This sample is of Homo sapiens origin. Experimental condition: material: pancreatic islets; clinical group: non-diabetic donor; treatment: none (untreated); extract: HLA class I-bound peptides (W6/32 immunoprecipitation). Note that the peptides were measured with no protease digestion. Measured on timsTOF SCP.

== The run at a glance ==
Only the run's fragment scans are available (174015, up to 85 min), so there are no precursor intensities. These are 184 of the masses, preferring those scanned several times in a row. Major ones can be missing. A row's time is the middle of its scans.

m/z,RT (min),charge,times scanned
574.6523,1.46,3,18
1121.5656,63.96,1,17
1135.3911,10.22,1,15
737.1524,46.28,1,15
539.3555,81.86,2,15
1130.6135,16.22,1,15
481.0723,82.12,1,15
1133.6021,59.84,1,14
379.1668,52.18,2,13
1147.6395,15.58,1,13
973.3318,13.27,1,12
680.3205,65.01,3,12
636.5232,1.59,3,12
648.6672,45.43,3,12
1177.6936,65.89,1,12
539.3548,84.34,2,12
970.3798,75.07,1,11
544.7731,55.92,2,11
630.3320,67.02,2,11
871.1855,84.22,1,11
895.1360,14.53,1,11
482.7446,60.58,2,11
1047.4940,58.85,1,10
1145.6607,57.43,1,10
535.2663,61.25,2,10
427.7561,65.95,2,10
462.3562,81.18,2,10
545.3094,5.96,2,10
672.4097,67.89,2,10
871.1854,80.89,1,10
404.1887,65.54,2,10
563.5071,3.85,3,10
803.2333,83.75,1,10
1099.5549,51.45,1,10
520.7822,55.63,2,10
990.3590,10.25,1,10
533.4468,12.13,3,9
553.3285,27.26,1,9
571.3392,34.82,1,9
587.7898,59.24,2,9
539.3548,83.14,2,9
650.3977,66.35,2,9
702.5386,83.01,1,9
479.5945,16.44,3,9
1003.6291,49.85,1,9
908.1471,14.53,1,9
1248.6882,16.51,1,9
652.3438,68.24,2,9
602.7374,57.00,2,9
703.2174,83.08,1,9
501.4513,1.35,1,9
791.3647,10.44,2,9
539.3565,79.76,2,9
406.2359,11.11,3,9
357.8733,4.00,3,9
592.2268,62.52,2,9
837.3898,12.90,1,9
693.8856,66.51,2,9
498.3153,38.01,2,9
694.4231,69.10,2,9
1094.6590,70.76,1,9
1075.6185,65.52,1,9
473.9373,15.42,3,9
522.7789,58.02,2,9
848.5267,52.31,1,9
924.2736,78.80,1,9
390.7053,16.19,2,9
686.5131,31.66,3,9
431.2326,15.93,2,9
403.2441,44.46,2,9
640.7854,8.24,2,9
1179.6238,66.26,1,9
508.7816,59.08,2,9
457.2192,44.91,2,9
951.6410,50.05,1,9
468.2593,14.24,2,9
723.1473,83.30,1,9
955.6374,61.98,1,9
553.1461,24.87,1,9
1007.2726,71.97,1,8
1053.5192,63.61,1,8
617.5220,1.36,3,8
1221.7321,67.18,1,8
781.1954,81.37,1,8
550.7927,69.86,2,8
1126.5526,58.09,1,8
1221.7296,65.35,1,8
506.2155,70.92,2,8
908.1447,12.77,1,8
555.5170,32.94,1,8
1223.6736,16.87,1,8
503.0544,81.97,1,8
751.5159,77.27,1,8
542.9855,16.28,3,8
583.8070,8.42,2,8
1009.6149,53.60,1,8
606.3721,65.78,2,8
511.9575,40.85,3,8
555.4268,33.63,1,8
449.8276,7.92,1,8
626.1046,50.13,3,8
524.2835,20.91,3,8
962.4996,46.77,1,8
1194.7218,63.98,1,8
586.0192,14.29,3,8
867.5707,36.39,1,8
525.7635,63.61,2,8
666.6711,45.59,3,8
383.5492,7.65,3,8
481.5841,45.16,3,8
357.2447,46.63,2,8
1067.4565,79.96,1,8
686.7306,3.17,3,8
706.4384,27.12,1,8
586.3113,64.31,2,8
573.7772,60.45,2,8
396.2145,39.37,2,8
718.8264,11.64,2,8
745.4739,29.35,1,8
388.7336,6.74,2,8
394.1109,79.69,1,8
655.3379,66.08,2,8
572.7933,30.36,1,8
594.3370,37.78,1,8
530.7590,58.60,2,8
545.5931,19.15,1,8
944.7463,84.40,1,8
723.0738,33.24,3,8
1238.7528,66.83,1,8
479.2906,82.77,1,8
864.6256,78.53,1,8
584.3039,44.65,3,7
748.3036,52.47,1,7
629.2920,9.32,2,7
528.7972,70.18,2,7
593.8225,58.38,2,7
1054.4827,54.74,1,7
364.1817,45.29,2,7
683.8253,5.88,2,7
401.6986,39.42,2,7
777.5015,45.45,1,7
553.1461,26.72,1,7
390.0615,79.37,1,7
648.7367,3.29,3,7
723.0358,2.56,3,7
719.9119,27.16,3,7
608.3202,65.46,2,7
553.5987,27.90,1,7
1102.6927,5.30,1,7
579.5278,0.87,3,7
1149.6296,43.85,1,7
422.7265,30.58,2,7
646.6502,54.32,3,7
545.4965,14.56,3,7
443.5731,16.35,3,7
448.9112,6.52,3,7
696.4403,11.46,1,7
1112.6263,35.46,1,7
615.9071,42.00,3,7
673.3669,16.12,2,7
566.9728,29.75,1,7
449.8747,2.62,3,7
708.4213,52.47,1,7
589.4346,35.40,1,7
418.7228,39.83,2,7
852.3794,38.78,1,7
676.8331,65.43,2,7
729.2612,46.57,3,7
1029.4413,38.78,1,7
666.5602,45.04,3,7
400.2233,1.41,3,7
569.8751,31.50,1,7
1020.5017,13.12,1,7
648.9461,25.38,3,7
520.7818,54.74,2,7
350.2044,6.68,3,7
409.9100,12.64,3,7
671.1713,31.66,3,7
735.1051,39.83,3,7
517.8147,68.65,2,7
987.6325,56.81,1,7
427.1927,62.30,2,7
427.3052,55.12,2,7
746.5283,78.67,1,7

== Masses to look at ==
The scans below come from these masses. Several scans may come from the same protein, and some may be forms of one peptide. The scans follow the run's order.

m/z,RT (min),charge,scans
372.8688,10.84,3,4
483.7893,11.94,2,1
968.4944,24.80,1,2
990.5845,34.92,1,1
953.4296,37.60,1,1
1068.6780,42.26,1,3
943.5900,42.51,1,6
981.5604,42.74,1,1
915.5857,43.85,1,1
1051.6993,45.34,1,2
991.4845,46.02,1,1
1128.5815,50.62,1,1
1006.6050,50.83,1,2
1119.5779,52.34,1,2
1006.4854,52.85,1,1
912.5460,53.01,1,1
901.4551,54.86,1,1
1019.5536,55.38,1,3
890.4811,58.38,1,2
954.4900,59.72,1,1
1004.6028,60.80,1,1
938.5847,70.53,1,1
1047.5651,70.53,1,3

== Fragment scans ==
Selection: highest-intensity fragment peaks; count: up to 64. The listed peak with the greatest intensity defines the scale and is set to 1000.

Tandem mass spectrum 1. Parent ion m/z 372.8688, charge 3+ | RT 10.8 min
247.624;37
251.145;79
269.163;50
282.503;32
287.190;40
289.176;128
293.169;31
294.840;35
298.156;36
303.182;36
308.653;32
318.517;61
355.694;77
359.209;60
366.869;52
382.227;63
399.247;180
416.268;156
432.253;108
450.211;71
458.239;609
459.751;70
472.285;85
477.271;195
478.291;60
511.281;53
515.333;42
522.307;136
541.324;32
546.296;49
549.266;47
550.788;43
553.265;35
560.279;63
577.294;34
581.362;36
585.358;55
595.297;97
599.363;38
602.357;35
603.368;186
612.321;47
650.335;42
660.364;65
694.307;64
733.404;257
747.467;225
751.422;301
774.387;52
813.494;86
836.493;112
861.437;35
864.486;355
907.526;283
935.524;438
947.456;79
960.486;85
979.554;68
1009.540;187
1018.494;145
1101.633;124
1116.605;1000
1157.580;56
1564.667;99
Proposed sequence: RVSDHRIAY - 99%
Peak annotations:
  298.156 b(5) 2+
  366.869 precursor-H2O 3+
  458.239 b(4)
  459.751 b(8)-NH3 2+
  478.291 int(HRIA)
  522.307 y(4)
  577.294 b(5)-H2O
  595.297 b(5)
  733.404 b(6)-H2O
  751.422 b(6)
  774.387 y(6)
  836.493 a(7)
  861.437 y(7)
  864.486 b(7)
  907.526 a(8)
  935.524 b(8)
  960.486 y(8)
  1116.605 precursor

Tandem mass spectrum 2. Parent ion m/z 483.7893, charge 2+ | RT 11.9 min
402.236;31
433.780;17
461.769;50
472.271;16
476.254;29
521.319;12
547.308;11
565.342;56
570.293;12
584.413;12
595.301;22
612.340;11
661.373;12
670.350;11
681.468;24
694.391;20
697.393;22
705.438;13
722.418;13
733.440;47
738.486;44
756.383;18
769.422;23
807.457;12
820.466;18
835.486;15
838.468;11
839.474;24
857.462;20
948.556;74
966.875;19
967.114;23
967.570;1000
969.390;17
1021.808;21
Proposed sequence: RLPPTPASK - 90%
Peak annotations:
  402.236 y(4)
  565.342 b(5)
  697.393 y(7)
  705.438 a(7)
  733.440 b(7)
  820.466 b(8)

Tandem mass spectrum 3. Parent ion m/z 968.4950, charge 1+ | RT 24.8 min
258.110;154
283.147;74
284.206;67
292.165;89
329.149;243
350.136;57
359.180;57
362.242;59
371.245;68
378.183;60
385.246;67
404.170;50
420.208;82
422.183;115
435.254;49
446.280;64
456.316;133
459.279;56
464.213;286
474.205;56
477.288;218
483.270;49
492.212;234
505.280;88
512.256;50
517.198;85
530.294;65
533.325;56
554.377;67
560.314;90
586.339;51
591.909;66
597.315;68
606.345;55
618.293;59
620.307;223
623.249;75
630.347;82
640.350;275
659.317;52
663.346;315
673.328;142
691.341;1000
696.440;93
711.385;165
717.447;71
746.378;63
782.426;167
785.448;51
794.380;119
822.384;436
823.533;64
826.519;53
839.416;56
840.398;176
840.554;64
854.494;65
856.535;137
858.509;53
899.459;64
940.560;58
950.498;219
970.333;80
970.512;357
Proposed sequence: ADAAYKAMK - 99%
Peak annotations:
  258.110 b(3)
  292.165 int(YK)
  329.149 b(4)
  459.279 y(4)-H2O
  464.213 a(5)
  474.205 b(5)-H2O
  477.288 y(4)
  492.212 b(5)
  620.307 b(6)
  640.350 y(5)
  663.346 a(7)
  673.328 b(7)-H2O
  691.341 b(7)
  711.385 y(6)
  782.426 y(7)
  794.380 a(8)
  822.384 b(8)

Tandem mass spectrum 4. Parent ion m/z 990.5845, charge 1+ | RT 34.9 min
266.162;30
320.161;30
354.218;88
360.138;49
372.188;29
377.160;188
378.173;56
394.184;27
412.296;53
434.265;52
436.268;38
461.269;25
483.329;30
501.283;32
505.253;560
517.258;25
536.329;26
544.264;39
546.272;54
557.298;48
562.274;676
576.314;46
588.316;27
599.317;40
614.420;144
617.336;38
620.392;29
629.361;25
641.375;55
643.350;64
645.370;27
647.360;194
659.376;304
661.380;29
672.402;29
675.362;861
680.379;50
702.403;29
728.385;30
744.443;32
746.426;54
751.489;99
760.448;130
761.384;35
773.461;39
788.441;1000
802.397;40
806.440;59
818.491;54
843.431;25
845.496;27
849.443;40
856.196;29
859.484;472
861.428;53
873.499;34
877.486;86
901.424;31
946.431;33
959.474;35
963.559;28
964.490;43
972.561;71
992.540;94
Proposed sequence: (pyro)-QQHKGIIAI - 99%
Peak annotations:
  266.162 int(HK)
  377.160 b(3)
  412.296 int(KGII)
  436.268 int(HKGI)
  505.253 b(4)
  544.264 b(5)-H2O
  562.274 b(5)
  614.420 y(6)
  647.360 a(6)
  675.362 b(6)
  751.489 y(7)
  760.448 a(7)
  788.441 b(7)
  859.484 b(8)
  972.561 precursor-H2O
Further peaks fit a co-eluting peptide: ATFPLSVQK (1+, m/z 990.56): b(3) 320.161, y(4) 461.269, b(6) 617.336, y(7) 818.491

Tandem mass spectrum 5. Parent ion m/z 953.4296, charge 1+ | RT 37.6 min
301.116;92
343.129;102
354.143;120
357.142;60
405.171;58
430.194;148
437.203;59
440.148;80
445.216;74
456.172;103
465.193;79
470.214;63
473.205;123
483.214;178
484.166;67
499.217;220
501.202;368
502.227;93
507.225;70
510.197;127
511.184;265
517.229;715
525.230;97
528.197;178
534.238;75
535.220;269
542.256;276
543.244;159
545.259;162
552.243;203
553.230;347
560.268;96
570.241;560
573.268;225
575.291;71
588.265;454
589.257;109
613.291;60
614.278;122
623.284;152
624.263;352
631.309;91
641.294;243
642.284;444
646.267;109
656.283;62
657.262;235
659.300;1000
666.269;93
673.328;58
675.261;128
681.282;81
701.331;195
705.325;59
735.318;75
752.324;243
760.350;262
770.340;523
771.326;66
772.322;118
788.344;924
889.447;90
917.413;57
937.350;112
Proposed sequence: SSINDAAEF - 99%
Peak annotations:
  301.116 int(NDA)
  430.194 int(SIND)
  437.203 y(4)
  499.217 b(5)-H2O
  517.229 b(5)
  560.268 a(6)
  588.265 b(6)
  631.309 a(7)
  641.294 b(7)-H2O
  642.284 b(7)-NH3
  659.300 b(7)
  666.269 y(6)
  760.350 a(8)
  770.340 b(8)-H2O
  771.326 b(8)-NH3
  788.344 b(8)

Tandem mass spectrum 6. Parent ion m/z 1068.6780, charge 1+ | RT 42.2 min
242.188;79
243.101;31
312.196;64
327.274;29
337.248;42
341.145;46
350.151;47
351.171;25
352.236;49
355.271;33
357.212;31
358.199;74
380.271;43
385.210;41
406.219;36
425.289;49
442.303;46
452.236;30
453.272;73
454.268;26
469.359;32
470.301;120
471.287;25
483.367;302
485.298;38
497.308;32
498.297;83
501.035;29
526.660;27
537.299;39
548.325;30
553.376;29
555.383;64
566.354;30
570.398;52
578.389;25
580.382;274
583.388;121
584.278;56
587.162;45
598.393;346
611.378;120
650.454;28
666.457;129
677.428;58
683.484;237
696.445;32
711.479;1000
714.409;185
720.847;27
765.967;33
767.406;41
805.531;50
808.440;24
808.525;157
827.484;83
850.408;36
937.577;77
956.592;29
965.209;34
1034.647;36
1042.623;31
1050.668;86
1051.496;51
Proposed sequence: KLLKDLPEL - 99%
Peak annotations:
  242.188 b(2)
  327.274 a(3)
  355.271 b(3)
  357.212 int(LKD)
  358.199 y(3)
  453.272 y(4)-H2O
  454.268 int(KDLP)
  470.301 int(LLKD)
  471.287 y(4)
  483.367 b(4)
  570.398 a(5)
  580.382 b(5)-H2O
  598.393 b(5)
  683.484 a(6)
  711.479 b(6)
  714.409 y(6)
  808.525 b(7)
  827.484 y(7)
  937.577 b(8)
  1050.668 precursor-H2O

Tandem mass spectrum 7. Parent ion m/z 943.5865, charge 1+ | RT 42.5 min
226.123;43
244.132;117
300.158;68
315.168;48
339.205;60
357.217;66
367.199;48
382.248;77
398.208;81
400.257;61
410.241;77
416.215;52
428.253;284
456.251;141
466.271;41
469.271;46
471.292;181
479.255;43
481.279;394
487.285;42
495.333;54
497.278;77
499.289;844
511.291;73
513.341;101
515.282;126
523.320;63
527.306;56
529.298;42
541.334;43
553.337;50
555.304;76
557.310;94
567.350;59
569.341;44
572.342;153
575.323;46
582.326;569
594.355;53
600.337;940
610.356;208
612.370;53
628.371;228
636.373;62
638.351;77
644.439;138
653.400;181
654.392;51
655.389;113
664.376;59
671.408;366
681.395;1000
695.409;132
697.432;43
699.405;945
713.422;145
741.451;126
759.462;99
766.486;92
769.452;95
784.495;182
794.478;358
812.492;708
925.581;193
Proposed sequence: ALDKATVLL - 99%
Peak annotations:
  244.132 int(DK)
  300.158 b(3)
  315.168 int(DKA)
  357.217 int(LDK)
  400.257 a(4)
  410.241 b(4)-H2O
  416.215 int(DKAT)
  428.253 b(4)
  471.292 a(5)
  481.279 b(5)-H2O
  499.289 b(5)
  572.342 a(6)
  582.326 b(6)-H2O
  600.337 b(6)
  644.439 y(6)
  671.408 a(7)
  681.395 b(7)-H2O
  699.405 b(7)
  741.451 y(7)-H2O
  759.462 y(7)
  784.495 a(8)
  794.478 b(8)-H2O
  812.492 b(8)
  925.581 precursor-H2O

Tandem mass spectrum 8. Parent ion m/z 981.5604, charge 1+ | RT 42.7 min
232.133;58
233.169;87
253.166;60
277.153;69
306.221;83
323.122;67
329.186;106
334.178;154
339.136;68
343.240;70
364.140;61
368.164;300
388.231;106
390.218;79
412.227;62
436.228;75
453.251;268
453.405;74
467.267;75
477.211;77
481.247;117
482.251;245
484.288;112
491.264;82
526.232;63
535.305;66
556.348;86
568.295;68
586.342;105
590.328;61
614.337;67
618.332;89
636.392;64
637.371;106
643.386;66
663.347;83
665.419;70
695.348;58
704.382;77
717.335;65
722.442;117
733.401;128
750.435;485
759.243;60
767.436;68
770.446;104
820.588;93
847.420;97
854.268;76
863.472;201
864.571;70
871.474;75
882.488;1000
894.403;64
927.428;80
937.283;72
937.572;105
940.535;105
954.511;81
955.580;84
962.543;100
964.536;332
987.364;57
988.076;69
Proposed sequence: VYALFRNV - 95%
Peak annotations:
  232.133 y(2)
  334.178 b(3)
  388.231 y(3)
  535.305 y(4)
  722.442 a(6)
  733.401 b(6)-NH3
  750.435 b(6)
  882.488 y(7)
  964.536 precursor-NH3

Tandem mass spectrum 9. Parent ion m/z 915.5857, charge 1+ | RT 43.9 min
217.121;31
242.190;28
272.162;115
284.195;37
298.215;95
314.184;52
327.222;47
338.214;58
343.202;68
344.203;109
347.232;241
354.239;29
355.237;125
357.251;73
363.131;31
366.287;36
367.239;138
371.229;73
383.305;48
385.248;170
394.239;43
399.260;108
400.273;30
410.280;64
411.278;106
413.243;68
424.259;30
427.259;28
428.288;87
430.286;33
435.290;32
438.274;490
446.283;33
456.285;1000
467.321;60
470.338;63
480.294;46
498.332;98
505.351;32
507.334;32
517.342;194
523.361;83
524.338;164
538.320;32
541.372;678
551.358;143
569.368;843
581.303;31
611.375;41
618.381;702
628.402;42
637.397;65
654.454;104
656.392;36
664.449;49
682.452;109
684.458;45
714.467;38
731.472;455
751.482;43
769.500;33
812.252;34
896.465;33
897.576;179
Proposed sequence: ALLTGIISK - 99%
Peak annotations:
  272.162 int(LTG)
  284.195 int(GII)
  298.215 b(3)
  347.232 y(3)
  371.229 int(GIIS)
  385.248 int(LLTG)
  399.260 b(4)
  428.288 a(5)
  438.274 b(5)-H2O
  456.285 b(5)
  517.342 y(5)
  541.372 a(6)
  551.358 b(6)-H2O
  569.368 b(6)
  618.381 y(6)
  654.454 a(7)
  664.449 b(7)-H2O
  682.452 b(7)
  731.472 y(7)
  751.482 b(8)-H2O
  769.500 b(8)
  897.576 precursor-H2O

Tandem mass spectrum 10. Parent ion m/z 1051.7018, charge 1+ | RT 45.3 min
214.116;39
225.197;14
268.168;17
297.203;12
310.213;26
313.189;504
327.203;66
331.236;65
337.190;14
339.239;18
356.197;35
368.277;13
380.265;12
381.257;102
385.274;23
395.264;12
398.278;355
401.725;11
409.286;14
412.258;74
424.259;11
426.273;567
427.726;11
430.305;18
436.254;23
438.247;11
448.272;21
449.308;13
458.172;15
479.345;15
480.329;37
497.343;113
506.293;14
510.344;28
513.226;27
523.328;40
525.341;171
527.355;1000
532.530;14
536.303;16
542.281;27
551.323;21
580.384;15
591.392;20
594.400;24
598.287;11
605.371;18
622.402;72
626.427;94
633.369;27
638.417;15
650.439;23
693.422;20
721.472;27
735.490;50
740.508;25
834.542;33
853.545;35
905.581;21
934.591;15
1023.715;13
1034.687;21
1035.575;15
Proposed sequence: VVNIVPVIAK - 99%
Peak annotations:
  214.116 int(VN)
  310.213 int(IVP)
  313.189 b(3)
  327.203 int(VNI)
  331.236 y(3)
  381.257 int(PVIA)
  398.278 a(4)
  409.286 int(IVPV)
  424.259 int(NIVP)
  426.273 b(4)
  430.305 y(4)
  497.343 a(5)
  510.344 y(5)-NH3
  525.341 b(5)
  527.355 y(5)
  594.400 a(6)
  605.371 b(6)-NH3
  622.402 b(6)
  626.427 y(6)
  721.472 b(7)
  834.542 b(8)
  853.545 y(8)
  905.581 b(9)
  1034.687 precursor-NH3

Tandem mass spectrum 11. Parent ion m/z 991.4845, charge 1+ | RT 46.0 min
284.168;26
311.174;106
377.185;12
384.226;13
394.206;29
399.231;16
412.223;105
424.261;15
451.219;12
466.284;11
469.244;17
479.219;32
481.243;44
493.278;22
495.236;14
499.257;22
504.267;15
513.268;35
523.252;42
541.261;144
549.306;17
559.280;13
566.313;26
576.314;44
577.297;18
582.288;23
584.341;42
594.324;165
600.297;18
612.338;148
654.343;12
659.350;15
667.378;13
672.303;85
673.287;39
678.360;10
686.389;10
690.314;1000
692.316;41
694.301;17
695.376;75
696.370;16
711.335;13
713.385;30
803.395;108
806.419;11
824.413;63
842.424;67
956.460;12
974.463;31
Proposed sequence: TSIPNVTEM - 99%
Peak annotations:
  311.174 int(PNV)
  412.223 int(SIPN)
  424.261 int(IPNV)
  479.219 y(4)
  513.268 b(5)
  541.261 int(PNVTE)
  584.341 a(6)
  594.324 b(6)-H2O
  612.338 b(6)
  672.303 y(6)-H2O
  673.287 y(6)-NH3
  690.314 y(6)
  695.376 b(7)-H2O
  696.370 b(7)-H2O M+1
  713.385 b(7)
  803.395 y(7)
  824.413 b(8)-H2O
  842.424 b(8)
  974.463 precursor-NH3

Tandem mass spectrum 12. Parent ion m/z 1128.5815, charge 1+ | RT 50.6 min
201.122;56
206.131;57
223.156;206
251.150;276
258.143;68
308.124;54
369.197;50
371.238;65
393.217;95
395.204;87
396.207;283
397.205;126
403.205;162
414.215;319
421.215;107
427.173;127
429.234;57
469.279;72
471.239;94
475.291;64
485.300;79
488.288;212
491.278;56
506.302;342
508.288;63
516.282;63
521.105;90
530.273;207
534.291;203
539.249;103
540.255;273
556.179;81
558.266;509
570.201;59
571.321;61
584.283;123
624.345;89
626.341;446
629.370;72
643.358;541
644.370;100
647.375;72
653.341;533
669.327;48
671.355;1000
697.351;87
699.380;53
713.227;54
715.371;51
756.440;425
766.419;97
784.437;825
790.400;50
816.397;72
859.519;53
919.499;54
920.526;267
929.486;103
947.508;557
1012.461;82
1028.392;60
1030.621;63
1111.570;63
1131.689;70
Proposed sequence: HLYGSLLYY - 99%
Peak annotations:
  201.122 int(SL)
  223.156 a(2)
  251.150 b(2)
  258.143 int(GSL)
  308.124 int(YGS)
  414.215 b(3)
  421.215 int(LYGS)
  471.239 b(4)
  530.273 a(5)
  540.255 b(5)-H2O
  558.266 b(5)
  571.321 y(4)
  643.358 a(6)
  644.370 a(6) M+1
  653.341 b(6)-H2O
  671.355 b(6)
  697.351 y(6)-H2O
  715.371 y(6)
  756.440 a(7)
  766.419 b(7)-H2O
  784.437 b(7)
  919.499 a(8)
  929.486 b(8)-H2O
  947.508 b(8)
  1111.570 precursor-NH3

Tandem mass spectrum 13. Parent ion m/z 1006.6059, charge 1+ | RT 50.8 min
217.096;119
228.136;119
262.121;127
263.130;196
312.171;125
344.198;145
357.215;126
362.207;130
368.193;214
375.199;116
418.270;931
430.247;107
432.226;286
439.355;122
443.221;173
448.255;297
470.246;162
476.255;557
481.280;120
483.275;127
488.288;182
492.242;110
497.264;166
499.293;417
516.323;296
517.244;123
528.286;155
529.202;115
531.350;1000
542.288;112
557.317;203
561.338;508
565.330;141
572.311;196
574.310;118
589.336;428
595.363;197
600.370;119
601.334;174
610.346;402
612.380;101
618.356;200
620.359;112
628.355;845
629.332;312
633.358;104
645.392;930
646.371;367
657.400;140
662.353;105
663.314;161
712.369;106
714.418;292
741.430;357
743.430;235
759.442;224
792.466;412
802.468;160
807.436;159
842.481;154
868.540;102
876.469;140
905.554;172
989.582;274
Proposed sequence: TLFNLGLTK - 99%
Peak annotations:
  228.136 int(NL)
  262.121 int(FN)
  362.207 b(3)
  375.199 int(LFN)
  418.270 y(4)
  432.226 int(FNLG)
  448.255 a(4)
  476.255 b(4)
  488.288 int(LFNL)
  531.350 y(5)
  561.338 a(5)
  572.311 b(5)-NH3
  589.336 b(5)
  618.356 a(6)
  628.355 b(6)-H2O
  629.332 b(6)-NH3
  645.392 y(6)
  646.371 b(6)
  741.430 b(7)-H2O
  759.442 b(7)
  792.466 y(7)
  842.481 b(8)-H2O
  905.554 y(8)
  989.582 precursor-NH3

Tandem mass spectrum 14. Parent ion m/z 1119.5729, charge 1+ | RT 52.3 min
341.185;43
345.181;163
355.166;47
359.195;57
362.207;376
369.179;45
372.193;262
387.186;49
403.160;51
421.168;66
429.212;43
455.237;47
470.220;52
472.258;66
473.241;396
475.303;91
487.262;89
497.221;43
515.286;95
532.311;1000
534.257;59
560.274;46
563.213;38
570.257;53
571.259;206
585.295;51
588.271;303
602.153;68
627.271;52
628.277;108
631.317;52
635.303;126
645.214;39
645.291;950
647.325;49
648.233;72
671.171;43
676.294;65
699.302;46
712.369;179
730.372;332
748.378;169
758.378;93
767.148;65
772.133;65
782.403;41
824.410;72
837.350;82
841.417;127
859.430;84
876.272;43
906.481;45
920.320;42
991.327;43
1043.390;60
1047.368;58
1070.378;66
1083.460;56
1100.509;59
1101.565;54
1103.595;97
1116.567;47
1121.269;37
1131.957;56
Proposed sequence: (pyro)-QLFTDGITNK - 99%
Peak annotations:
  362.207 y(3)
  372.193 b(3)
  387.186 int(TDGI)
  421.168 int(FTDG)
  473.241 b(4)
  515.286 y(5)-NH3
  532.311 y(5)
  560.274 a(5)
  570.257 b(5)-H2O
  588.271 b(5)
  627.271 b(6)-H2O
  628.277 b(6)-NH3
  645.291 b(6)
  730.372 y(7)-H2O
  748.378 y(7)
  758.378 b(7)
  841.417 b(8)-H2O
  859.430 b(8)
  1101.565 precursor-H2O

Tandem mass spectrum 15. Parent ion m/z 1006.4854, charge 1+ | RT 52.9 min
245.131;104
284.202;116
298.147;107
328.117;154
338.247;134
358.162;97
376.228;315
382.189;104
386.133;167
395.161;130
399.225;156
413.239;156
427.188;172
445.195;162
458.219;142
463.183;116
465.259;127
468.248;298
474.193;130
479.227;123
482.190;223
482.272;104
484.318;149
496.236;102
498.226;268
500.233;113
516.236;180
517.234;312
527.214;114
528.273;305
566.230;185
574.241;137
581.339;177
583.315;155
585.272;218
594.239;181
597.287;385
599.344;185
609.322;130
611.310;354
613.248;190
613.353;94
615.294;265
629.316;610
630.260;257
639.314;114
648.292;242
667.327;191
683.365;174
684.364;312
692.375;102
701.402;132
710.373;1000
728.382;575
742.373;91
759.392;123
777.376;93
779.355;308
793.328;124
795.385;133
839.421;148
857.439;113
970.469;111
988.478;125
Proposed sequence: GLIEDTVEM - 99%
Peak annotations:
  284.202 b(3)
  358.162 int(IED)
  413.239 b(4)
  445.195 int(EDTV)
  479.227 y(4)
  528.273 b(5)
  594.239 y(5)
  611.310 b(6)-H2O
  629.316 b(6)
  710.373 b(7)-H2O
  728.382 b(7)
  839.421 b(8)-H2O
  857.439 b(8)
  988.478 precursor-H2O

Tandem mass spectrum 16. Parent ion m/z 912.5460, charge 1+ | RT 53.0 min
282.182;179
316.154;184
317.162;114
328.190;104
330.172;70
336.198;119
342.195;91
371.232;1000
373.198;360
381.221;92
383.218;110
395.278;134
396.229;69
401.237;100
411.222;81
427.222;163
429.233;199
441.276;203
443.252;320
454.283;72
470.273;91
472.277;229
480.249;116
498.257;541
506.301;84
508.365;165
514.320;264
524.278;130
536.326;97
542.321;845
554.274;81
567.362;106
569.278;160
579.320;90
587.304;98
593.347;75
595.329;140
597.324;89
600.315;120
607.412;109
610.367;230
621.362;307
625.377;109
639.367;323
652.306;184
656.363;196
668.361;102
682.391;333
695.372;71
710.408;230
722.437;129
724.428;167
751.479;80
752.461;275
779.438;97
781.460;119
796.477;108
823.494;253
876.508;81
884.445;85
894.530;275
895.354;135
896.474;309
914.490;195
Proposed sequence: ILVDTPLAA - 95%
Peak annotations:
  282.182 int(PLA)
  316.154 int(VDT)
  328.190 int(LVD)
  371.232 y(4)
  427.222 int(DTPL)
  429.233 int(LVDT)
  441.276 b(4)
  472.277 y(5)
  514.320 a(5)
  542.321 b(5)
  587.304 y(6)
  621.362 b(6)-H2O
  639.367 b(6)
  668.361 y(7)-H2O
  752.461 b(7)
  781.460 y(8)-H2O
  823.494 b(8)
  894.530 precursor-H2O

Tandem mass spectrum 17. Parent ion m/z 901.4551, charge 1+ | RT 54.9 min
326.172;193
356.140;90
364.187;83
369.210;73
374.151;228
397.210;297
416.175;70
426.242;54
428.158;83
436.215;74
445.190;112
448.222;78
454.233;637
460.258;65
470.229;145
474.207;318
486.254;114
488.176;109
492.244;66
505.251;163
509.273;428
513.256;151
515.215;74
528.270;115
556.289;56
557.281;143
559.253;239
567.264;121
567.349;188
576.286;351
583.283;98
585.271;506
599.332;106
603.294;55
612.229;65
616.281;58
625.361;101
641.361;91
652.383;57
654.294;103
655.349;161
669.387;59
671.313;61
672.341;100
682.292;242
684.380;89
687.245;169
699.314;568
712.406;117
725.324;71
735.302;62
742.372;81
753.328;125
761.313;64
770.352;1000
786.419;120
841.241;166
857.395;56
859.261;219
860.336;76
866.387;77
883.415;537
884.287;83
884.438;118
Proposed sequence: DPLAGMNAL - 99%
Peak annotations:
  326.172 b(3)
  369.210 a(4)
  374.151 int(AGMN)
  397.210 b(4)
  426.242 a(5)
  436.215 b(5)-H2O
  448.222 y(4)
  454.233 b(5)
  505.251 y(5)
  557.281 a(6)
  559.253 y(6)-NH3
  567.264 b(6)-H2O
  576.286 y(6)
  585.271 b(6)
  671.313 a(7)
  672.341 y(7)-NH3
  682.292 b(7)-NH3
  699.314 b(7)
  753.328 b(8)-NH3
  770.352 b(8)
  786.419 y(8)

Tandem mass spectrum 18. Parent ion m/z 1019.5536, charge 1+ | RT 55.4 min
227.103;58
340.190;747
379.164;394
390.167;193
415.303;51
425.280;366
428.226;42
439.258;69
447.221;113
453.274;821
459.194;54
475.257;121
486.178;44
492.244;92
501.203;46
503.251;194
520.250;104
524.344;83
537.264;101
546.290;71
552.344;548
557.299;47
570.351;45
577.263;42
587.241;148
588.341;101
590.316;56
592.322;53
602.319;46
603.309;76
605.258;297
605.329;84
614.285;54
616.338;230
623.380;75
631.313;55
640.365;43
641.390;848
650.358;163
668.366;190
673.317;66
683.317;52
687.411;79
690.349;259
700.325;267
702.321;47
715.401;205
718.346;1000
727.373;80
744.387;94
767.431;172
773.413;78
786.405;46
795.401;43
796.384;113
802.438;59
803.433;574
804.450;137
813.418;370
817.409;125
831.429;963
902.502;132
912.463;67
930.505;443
Proposed sequence: SQYPELLVA - 99%
Peak annotations:
  227.103 int(PE)
  340.190 int(PEL)
  379.164 b(3)
  390.167 int(YPE)
  453.274 int(PELL)
  459.194 b(4)-NH3
  503.251 int(YPEL)
  552.344 int(PELLV)
  577.263 a(5)
  587.241 b(5)-H2O
  605.258 b(5)
  623.380 y(6)-H2O
  641.390 y(6)
  690.349 a(6)
  700.325 b(6)-H2O
  718.346 b(6)
  803.433 a(7)
  804.450 y(7)
  813.418 b(7)-H2O
  831.429 b(7)
  902.502 a(8)
  930.505 b(8)

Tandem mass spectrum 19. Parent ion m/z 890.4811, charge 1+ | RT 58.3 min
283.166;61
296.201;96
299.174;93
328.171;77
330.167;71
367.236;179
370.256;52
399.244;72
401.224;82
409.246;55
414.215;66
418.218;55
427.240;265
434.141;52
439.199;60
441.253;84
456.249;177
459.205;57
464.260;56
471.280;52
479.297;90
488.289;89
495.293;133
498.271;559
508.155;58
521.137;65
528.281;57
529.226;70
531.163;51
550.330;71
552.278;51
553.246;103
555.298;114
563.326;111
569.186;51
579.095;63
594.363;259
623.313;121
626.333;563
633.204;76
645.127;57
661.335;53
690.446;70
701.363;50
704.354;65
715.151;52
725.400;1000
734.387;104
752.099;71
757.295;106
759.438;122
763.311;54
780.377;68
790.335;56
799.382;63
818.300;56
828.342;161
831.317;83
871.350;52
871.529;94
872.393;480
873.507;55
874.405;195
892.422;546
Proposed sequence: MPVVAGAVF - 99%
Peak annotations:
  296.201 int(PVV)
  299.174 int(VAGA)
  328.171 b(3)
  367.236 int(PVVA)
  399.244 a(4)
  427.240 b(4)
  464.260 y(5)
  495.293 int(PVVAGA)
  498.271 b(5)
  555.298 b(6)
  563.326 y(6)
  626.333 b(7)
  725.400 b(8)
  759.438 y(8)

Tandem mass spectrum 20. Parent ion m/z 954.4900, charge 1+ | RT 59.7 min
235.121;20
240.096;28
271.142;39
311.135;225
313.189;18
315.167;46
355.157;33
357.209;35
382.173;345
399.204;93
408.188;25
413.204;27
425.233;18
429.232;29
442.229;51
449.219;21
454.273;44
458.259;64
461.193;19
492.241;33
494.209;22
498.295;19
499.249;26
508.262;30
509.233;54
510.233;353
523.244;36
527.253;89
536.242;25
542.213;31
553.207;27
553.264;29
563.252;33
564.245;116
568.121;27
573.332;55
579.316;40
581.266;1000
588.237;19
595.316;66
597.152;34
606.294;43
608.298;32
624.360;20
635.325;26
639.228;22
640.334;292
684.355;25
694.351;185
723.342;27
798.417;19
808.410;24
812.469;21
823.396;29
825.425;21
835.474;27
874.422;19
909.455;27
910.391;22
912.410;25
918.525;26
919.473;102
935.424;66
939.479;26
Proposed sequence: (pyro)-QQAAQALEL - 99%
Peak annotations:
  240.096 b(2)
  271.142 int(QAA)
  311.135 b(3)
  313.189 int(QAL)
  382.173 b(4)
  399.204 int(QAAQ)
  442.229 int(QALE)
  510.233 b(5)
  563.252 b(6)-H2O
  564.245 b(6)-NH3
  573.332 y(5)
  581.266 b(6)
  694.351 b(7)
  823.396 b(8)

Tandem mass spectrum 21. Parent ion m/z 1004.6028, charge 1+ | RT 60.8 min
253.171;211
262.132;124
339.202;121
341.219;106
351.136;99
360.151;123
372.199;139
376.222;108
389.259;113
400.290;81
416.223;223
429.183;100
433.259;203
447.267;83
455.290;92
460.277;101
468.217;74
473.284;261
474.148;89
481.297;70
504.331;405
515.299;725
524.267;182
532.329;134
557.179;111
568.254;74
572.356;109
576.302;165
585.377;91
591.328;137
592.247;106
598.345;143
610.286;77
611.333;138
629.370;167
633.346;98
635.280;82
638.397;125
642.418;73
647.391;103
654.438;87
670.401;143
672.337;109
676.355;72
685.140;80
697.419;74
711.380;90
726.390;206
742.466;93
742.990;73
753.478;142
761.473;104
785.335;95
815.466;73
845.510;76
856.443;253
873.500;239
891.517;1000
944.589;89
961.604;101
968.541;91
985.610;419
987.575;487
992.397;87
Proposed sequence: YVLPRLML - 95%
Peak annotations:
  376.222 b(3)
  473.284 b(4)
  515.299 y(4)-NH3
  532.329 y(4)
  629.370 b(5)
  742.466 b(6)
  845.510 a(7)
  873.500 b(7)
  987.575 precursor-NH3

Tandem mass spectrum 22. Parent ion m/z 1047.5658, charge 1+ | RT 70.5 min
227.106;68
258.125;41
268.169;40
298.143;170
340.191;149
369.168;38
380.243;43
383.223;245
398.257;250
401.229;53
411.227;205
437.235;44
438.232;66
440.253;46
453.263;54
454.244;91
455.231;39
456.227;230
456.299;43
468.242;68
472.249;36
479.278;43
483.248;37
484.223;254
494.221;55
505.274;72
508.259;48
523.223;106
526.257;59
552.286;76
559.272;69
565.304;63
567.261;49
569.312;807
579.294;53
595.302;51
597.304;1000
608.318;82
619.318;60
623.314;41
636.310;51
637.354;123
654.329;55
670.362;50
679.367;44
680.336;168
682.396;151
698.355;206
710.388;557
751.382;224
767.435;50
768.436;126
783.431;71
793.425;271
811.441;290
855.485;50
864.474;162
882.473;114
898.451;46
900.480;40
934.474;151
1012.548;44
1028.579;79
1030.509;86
Proposed sequence: IPEAWLTAF - 99%
Peak annotations:
  298.143 int(PEA)
  340.191 b(3)
  411.227 b(4)
  484.223 int(PEAW)
  569.312 a(5)
  579.294 b(5)-H2O
  597.304 b(5)
  619.318 y(5)-H2O
  637.354 y(5)
  682.396 a(6)
  698.355 int(PEAWLT)
  710.388 b(6)
  793.425 b(7)-H2O
  811.441 b(7)
  864.474 b(8)-H2O
  882.473 b(8)
  934.474 y(8)
  1030.509 precursor-NH3

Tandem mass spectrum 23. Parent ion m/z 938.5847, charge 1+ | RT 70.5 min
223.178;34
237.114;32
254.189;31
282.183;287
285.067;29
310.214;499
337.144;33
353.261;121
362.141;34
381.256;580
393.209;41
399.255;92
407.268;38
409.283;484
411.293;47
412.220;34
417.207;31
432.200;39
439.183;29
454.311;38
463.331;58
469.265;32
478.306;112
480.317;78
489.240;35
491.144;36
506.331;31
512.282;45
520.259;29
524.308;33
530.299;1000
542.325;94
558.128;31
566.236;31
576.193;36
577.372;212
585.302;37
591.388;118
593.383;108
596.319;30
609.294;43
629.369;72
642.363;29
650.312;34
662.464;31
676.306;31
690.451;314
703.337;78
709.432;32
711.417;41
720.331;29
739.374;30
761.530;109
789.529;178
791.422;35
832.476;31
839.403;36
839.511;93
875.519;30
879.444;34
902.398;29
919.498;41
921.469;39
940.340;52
Proposed sequence: VPLVPALVM - 99%
Peak annotations:
  282.183 int(PAL)
  310.214 b(3)
  381.256 int(LVPA)
  407.268 int(PLVP)
  409.283 b(4)
  478.306 int(PLVPA)
  506.331 b(5)
  530.299 y(5)
  577.372 b(6)
  591.388 int(PLVPAL)
  629.369 y(6)
  662.464 a(7)
  690.451 b(7)
  761.530 a(8)
  789.529 b(8)
  839.511 y(8)

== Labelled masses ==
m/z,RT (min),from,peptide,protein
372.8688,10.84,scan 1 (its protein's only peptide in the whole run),RVSDHRIAY,MTRF1 (rests on one peptide)
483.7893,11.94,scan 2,RLPPTPASK,NFKBIB
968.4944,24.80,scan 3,ADAAYKAMK,MYO1D
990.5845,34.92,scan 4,(pyro)-QQHKGIIAI,MYO1D
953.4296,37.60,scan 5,SSINDAAEF,MYO1D
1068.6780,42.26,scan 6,KLLKDLPEL,PDCD4
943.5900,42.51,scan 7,ALDKATVLL,PDCD4
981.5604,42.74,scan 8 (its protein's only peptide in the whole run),VYALFRNV,RNF170 (rests on one peptide)
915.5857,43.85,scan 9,ALLTGIISK,NUP205
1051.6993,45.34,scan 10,VVNIVPVIAK,SEPTIN9
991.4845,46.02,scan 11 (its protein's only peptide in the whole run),TSIPNVTEM,ITGA2 (rests on one peptide)
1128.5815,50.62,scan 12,HLYGSLLYY,NUP205
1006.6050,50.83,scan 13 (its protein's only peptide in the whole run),TLFNLGLTK,CCDC138 (rests on one peptide)
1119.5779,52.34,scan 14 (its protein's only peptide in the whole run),(pyro)-QLFTDGITNK,ETNK1 (rests on one peptide)
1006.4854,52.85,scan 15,GLIEDTVEM,SOS2
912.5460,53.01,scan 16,ILVDTPLAA,ATP6V0D1
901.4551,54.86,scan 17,DPLAGMNAL,TNRC18
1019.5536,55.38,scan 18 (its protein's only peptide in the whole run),SQYPELLVA,DYNC1I2 (rests on one peptide)
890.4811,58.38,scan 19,MPVVAGAVF,NUP205
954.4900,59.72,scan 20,(pyro)-QQAAQALEL,TNRC18
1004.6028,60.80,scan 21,YVLPRLML,SOS2
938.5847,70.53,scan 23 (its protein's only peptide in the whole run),VPLVPALVM,PTPRF (rests on one peptide)
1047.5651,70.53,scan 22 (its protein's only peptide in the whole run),IPEAWLTAF,TP53I3 (rests on one peptide)

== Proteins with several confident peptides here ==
- Scans 3, 4 and 5: 3 peptides of Unconventional myosin-Id (MYO1D, O94832). These scans cover residues 82-90, 239-247 and 447-455 of its 1006 residues.
- Scans 6 and 7: 2 peptides of Programmed cell death protein 4 (PDCD4, Q53EL6). These scans cover residues 242-250 and 294-302 of its 469 residues.
- Scans 9, 12 and 19: 3 peptides of Nuclear pore complex protein Nup205 (NUP205, Q92621). These scans cover residues 1332-1340, 1420-1428 and 1674-1682 of its 2012 residues.
- Scans 15 and 21: 2 peptides of Son of sevenless homolog 2 (SOS2, Q07890). These scans cover residues 259-267 and 335-342 of its 1332 residues.
- Scans 17 and 20: 2 peptides of Trinucleotide repeat-containing gene 18 protein (TNRC18, O15417). These scans cover residues 918-926 and 1337-1345 of its 2968 residues.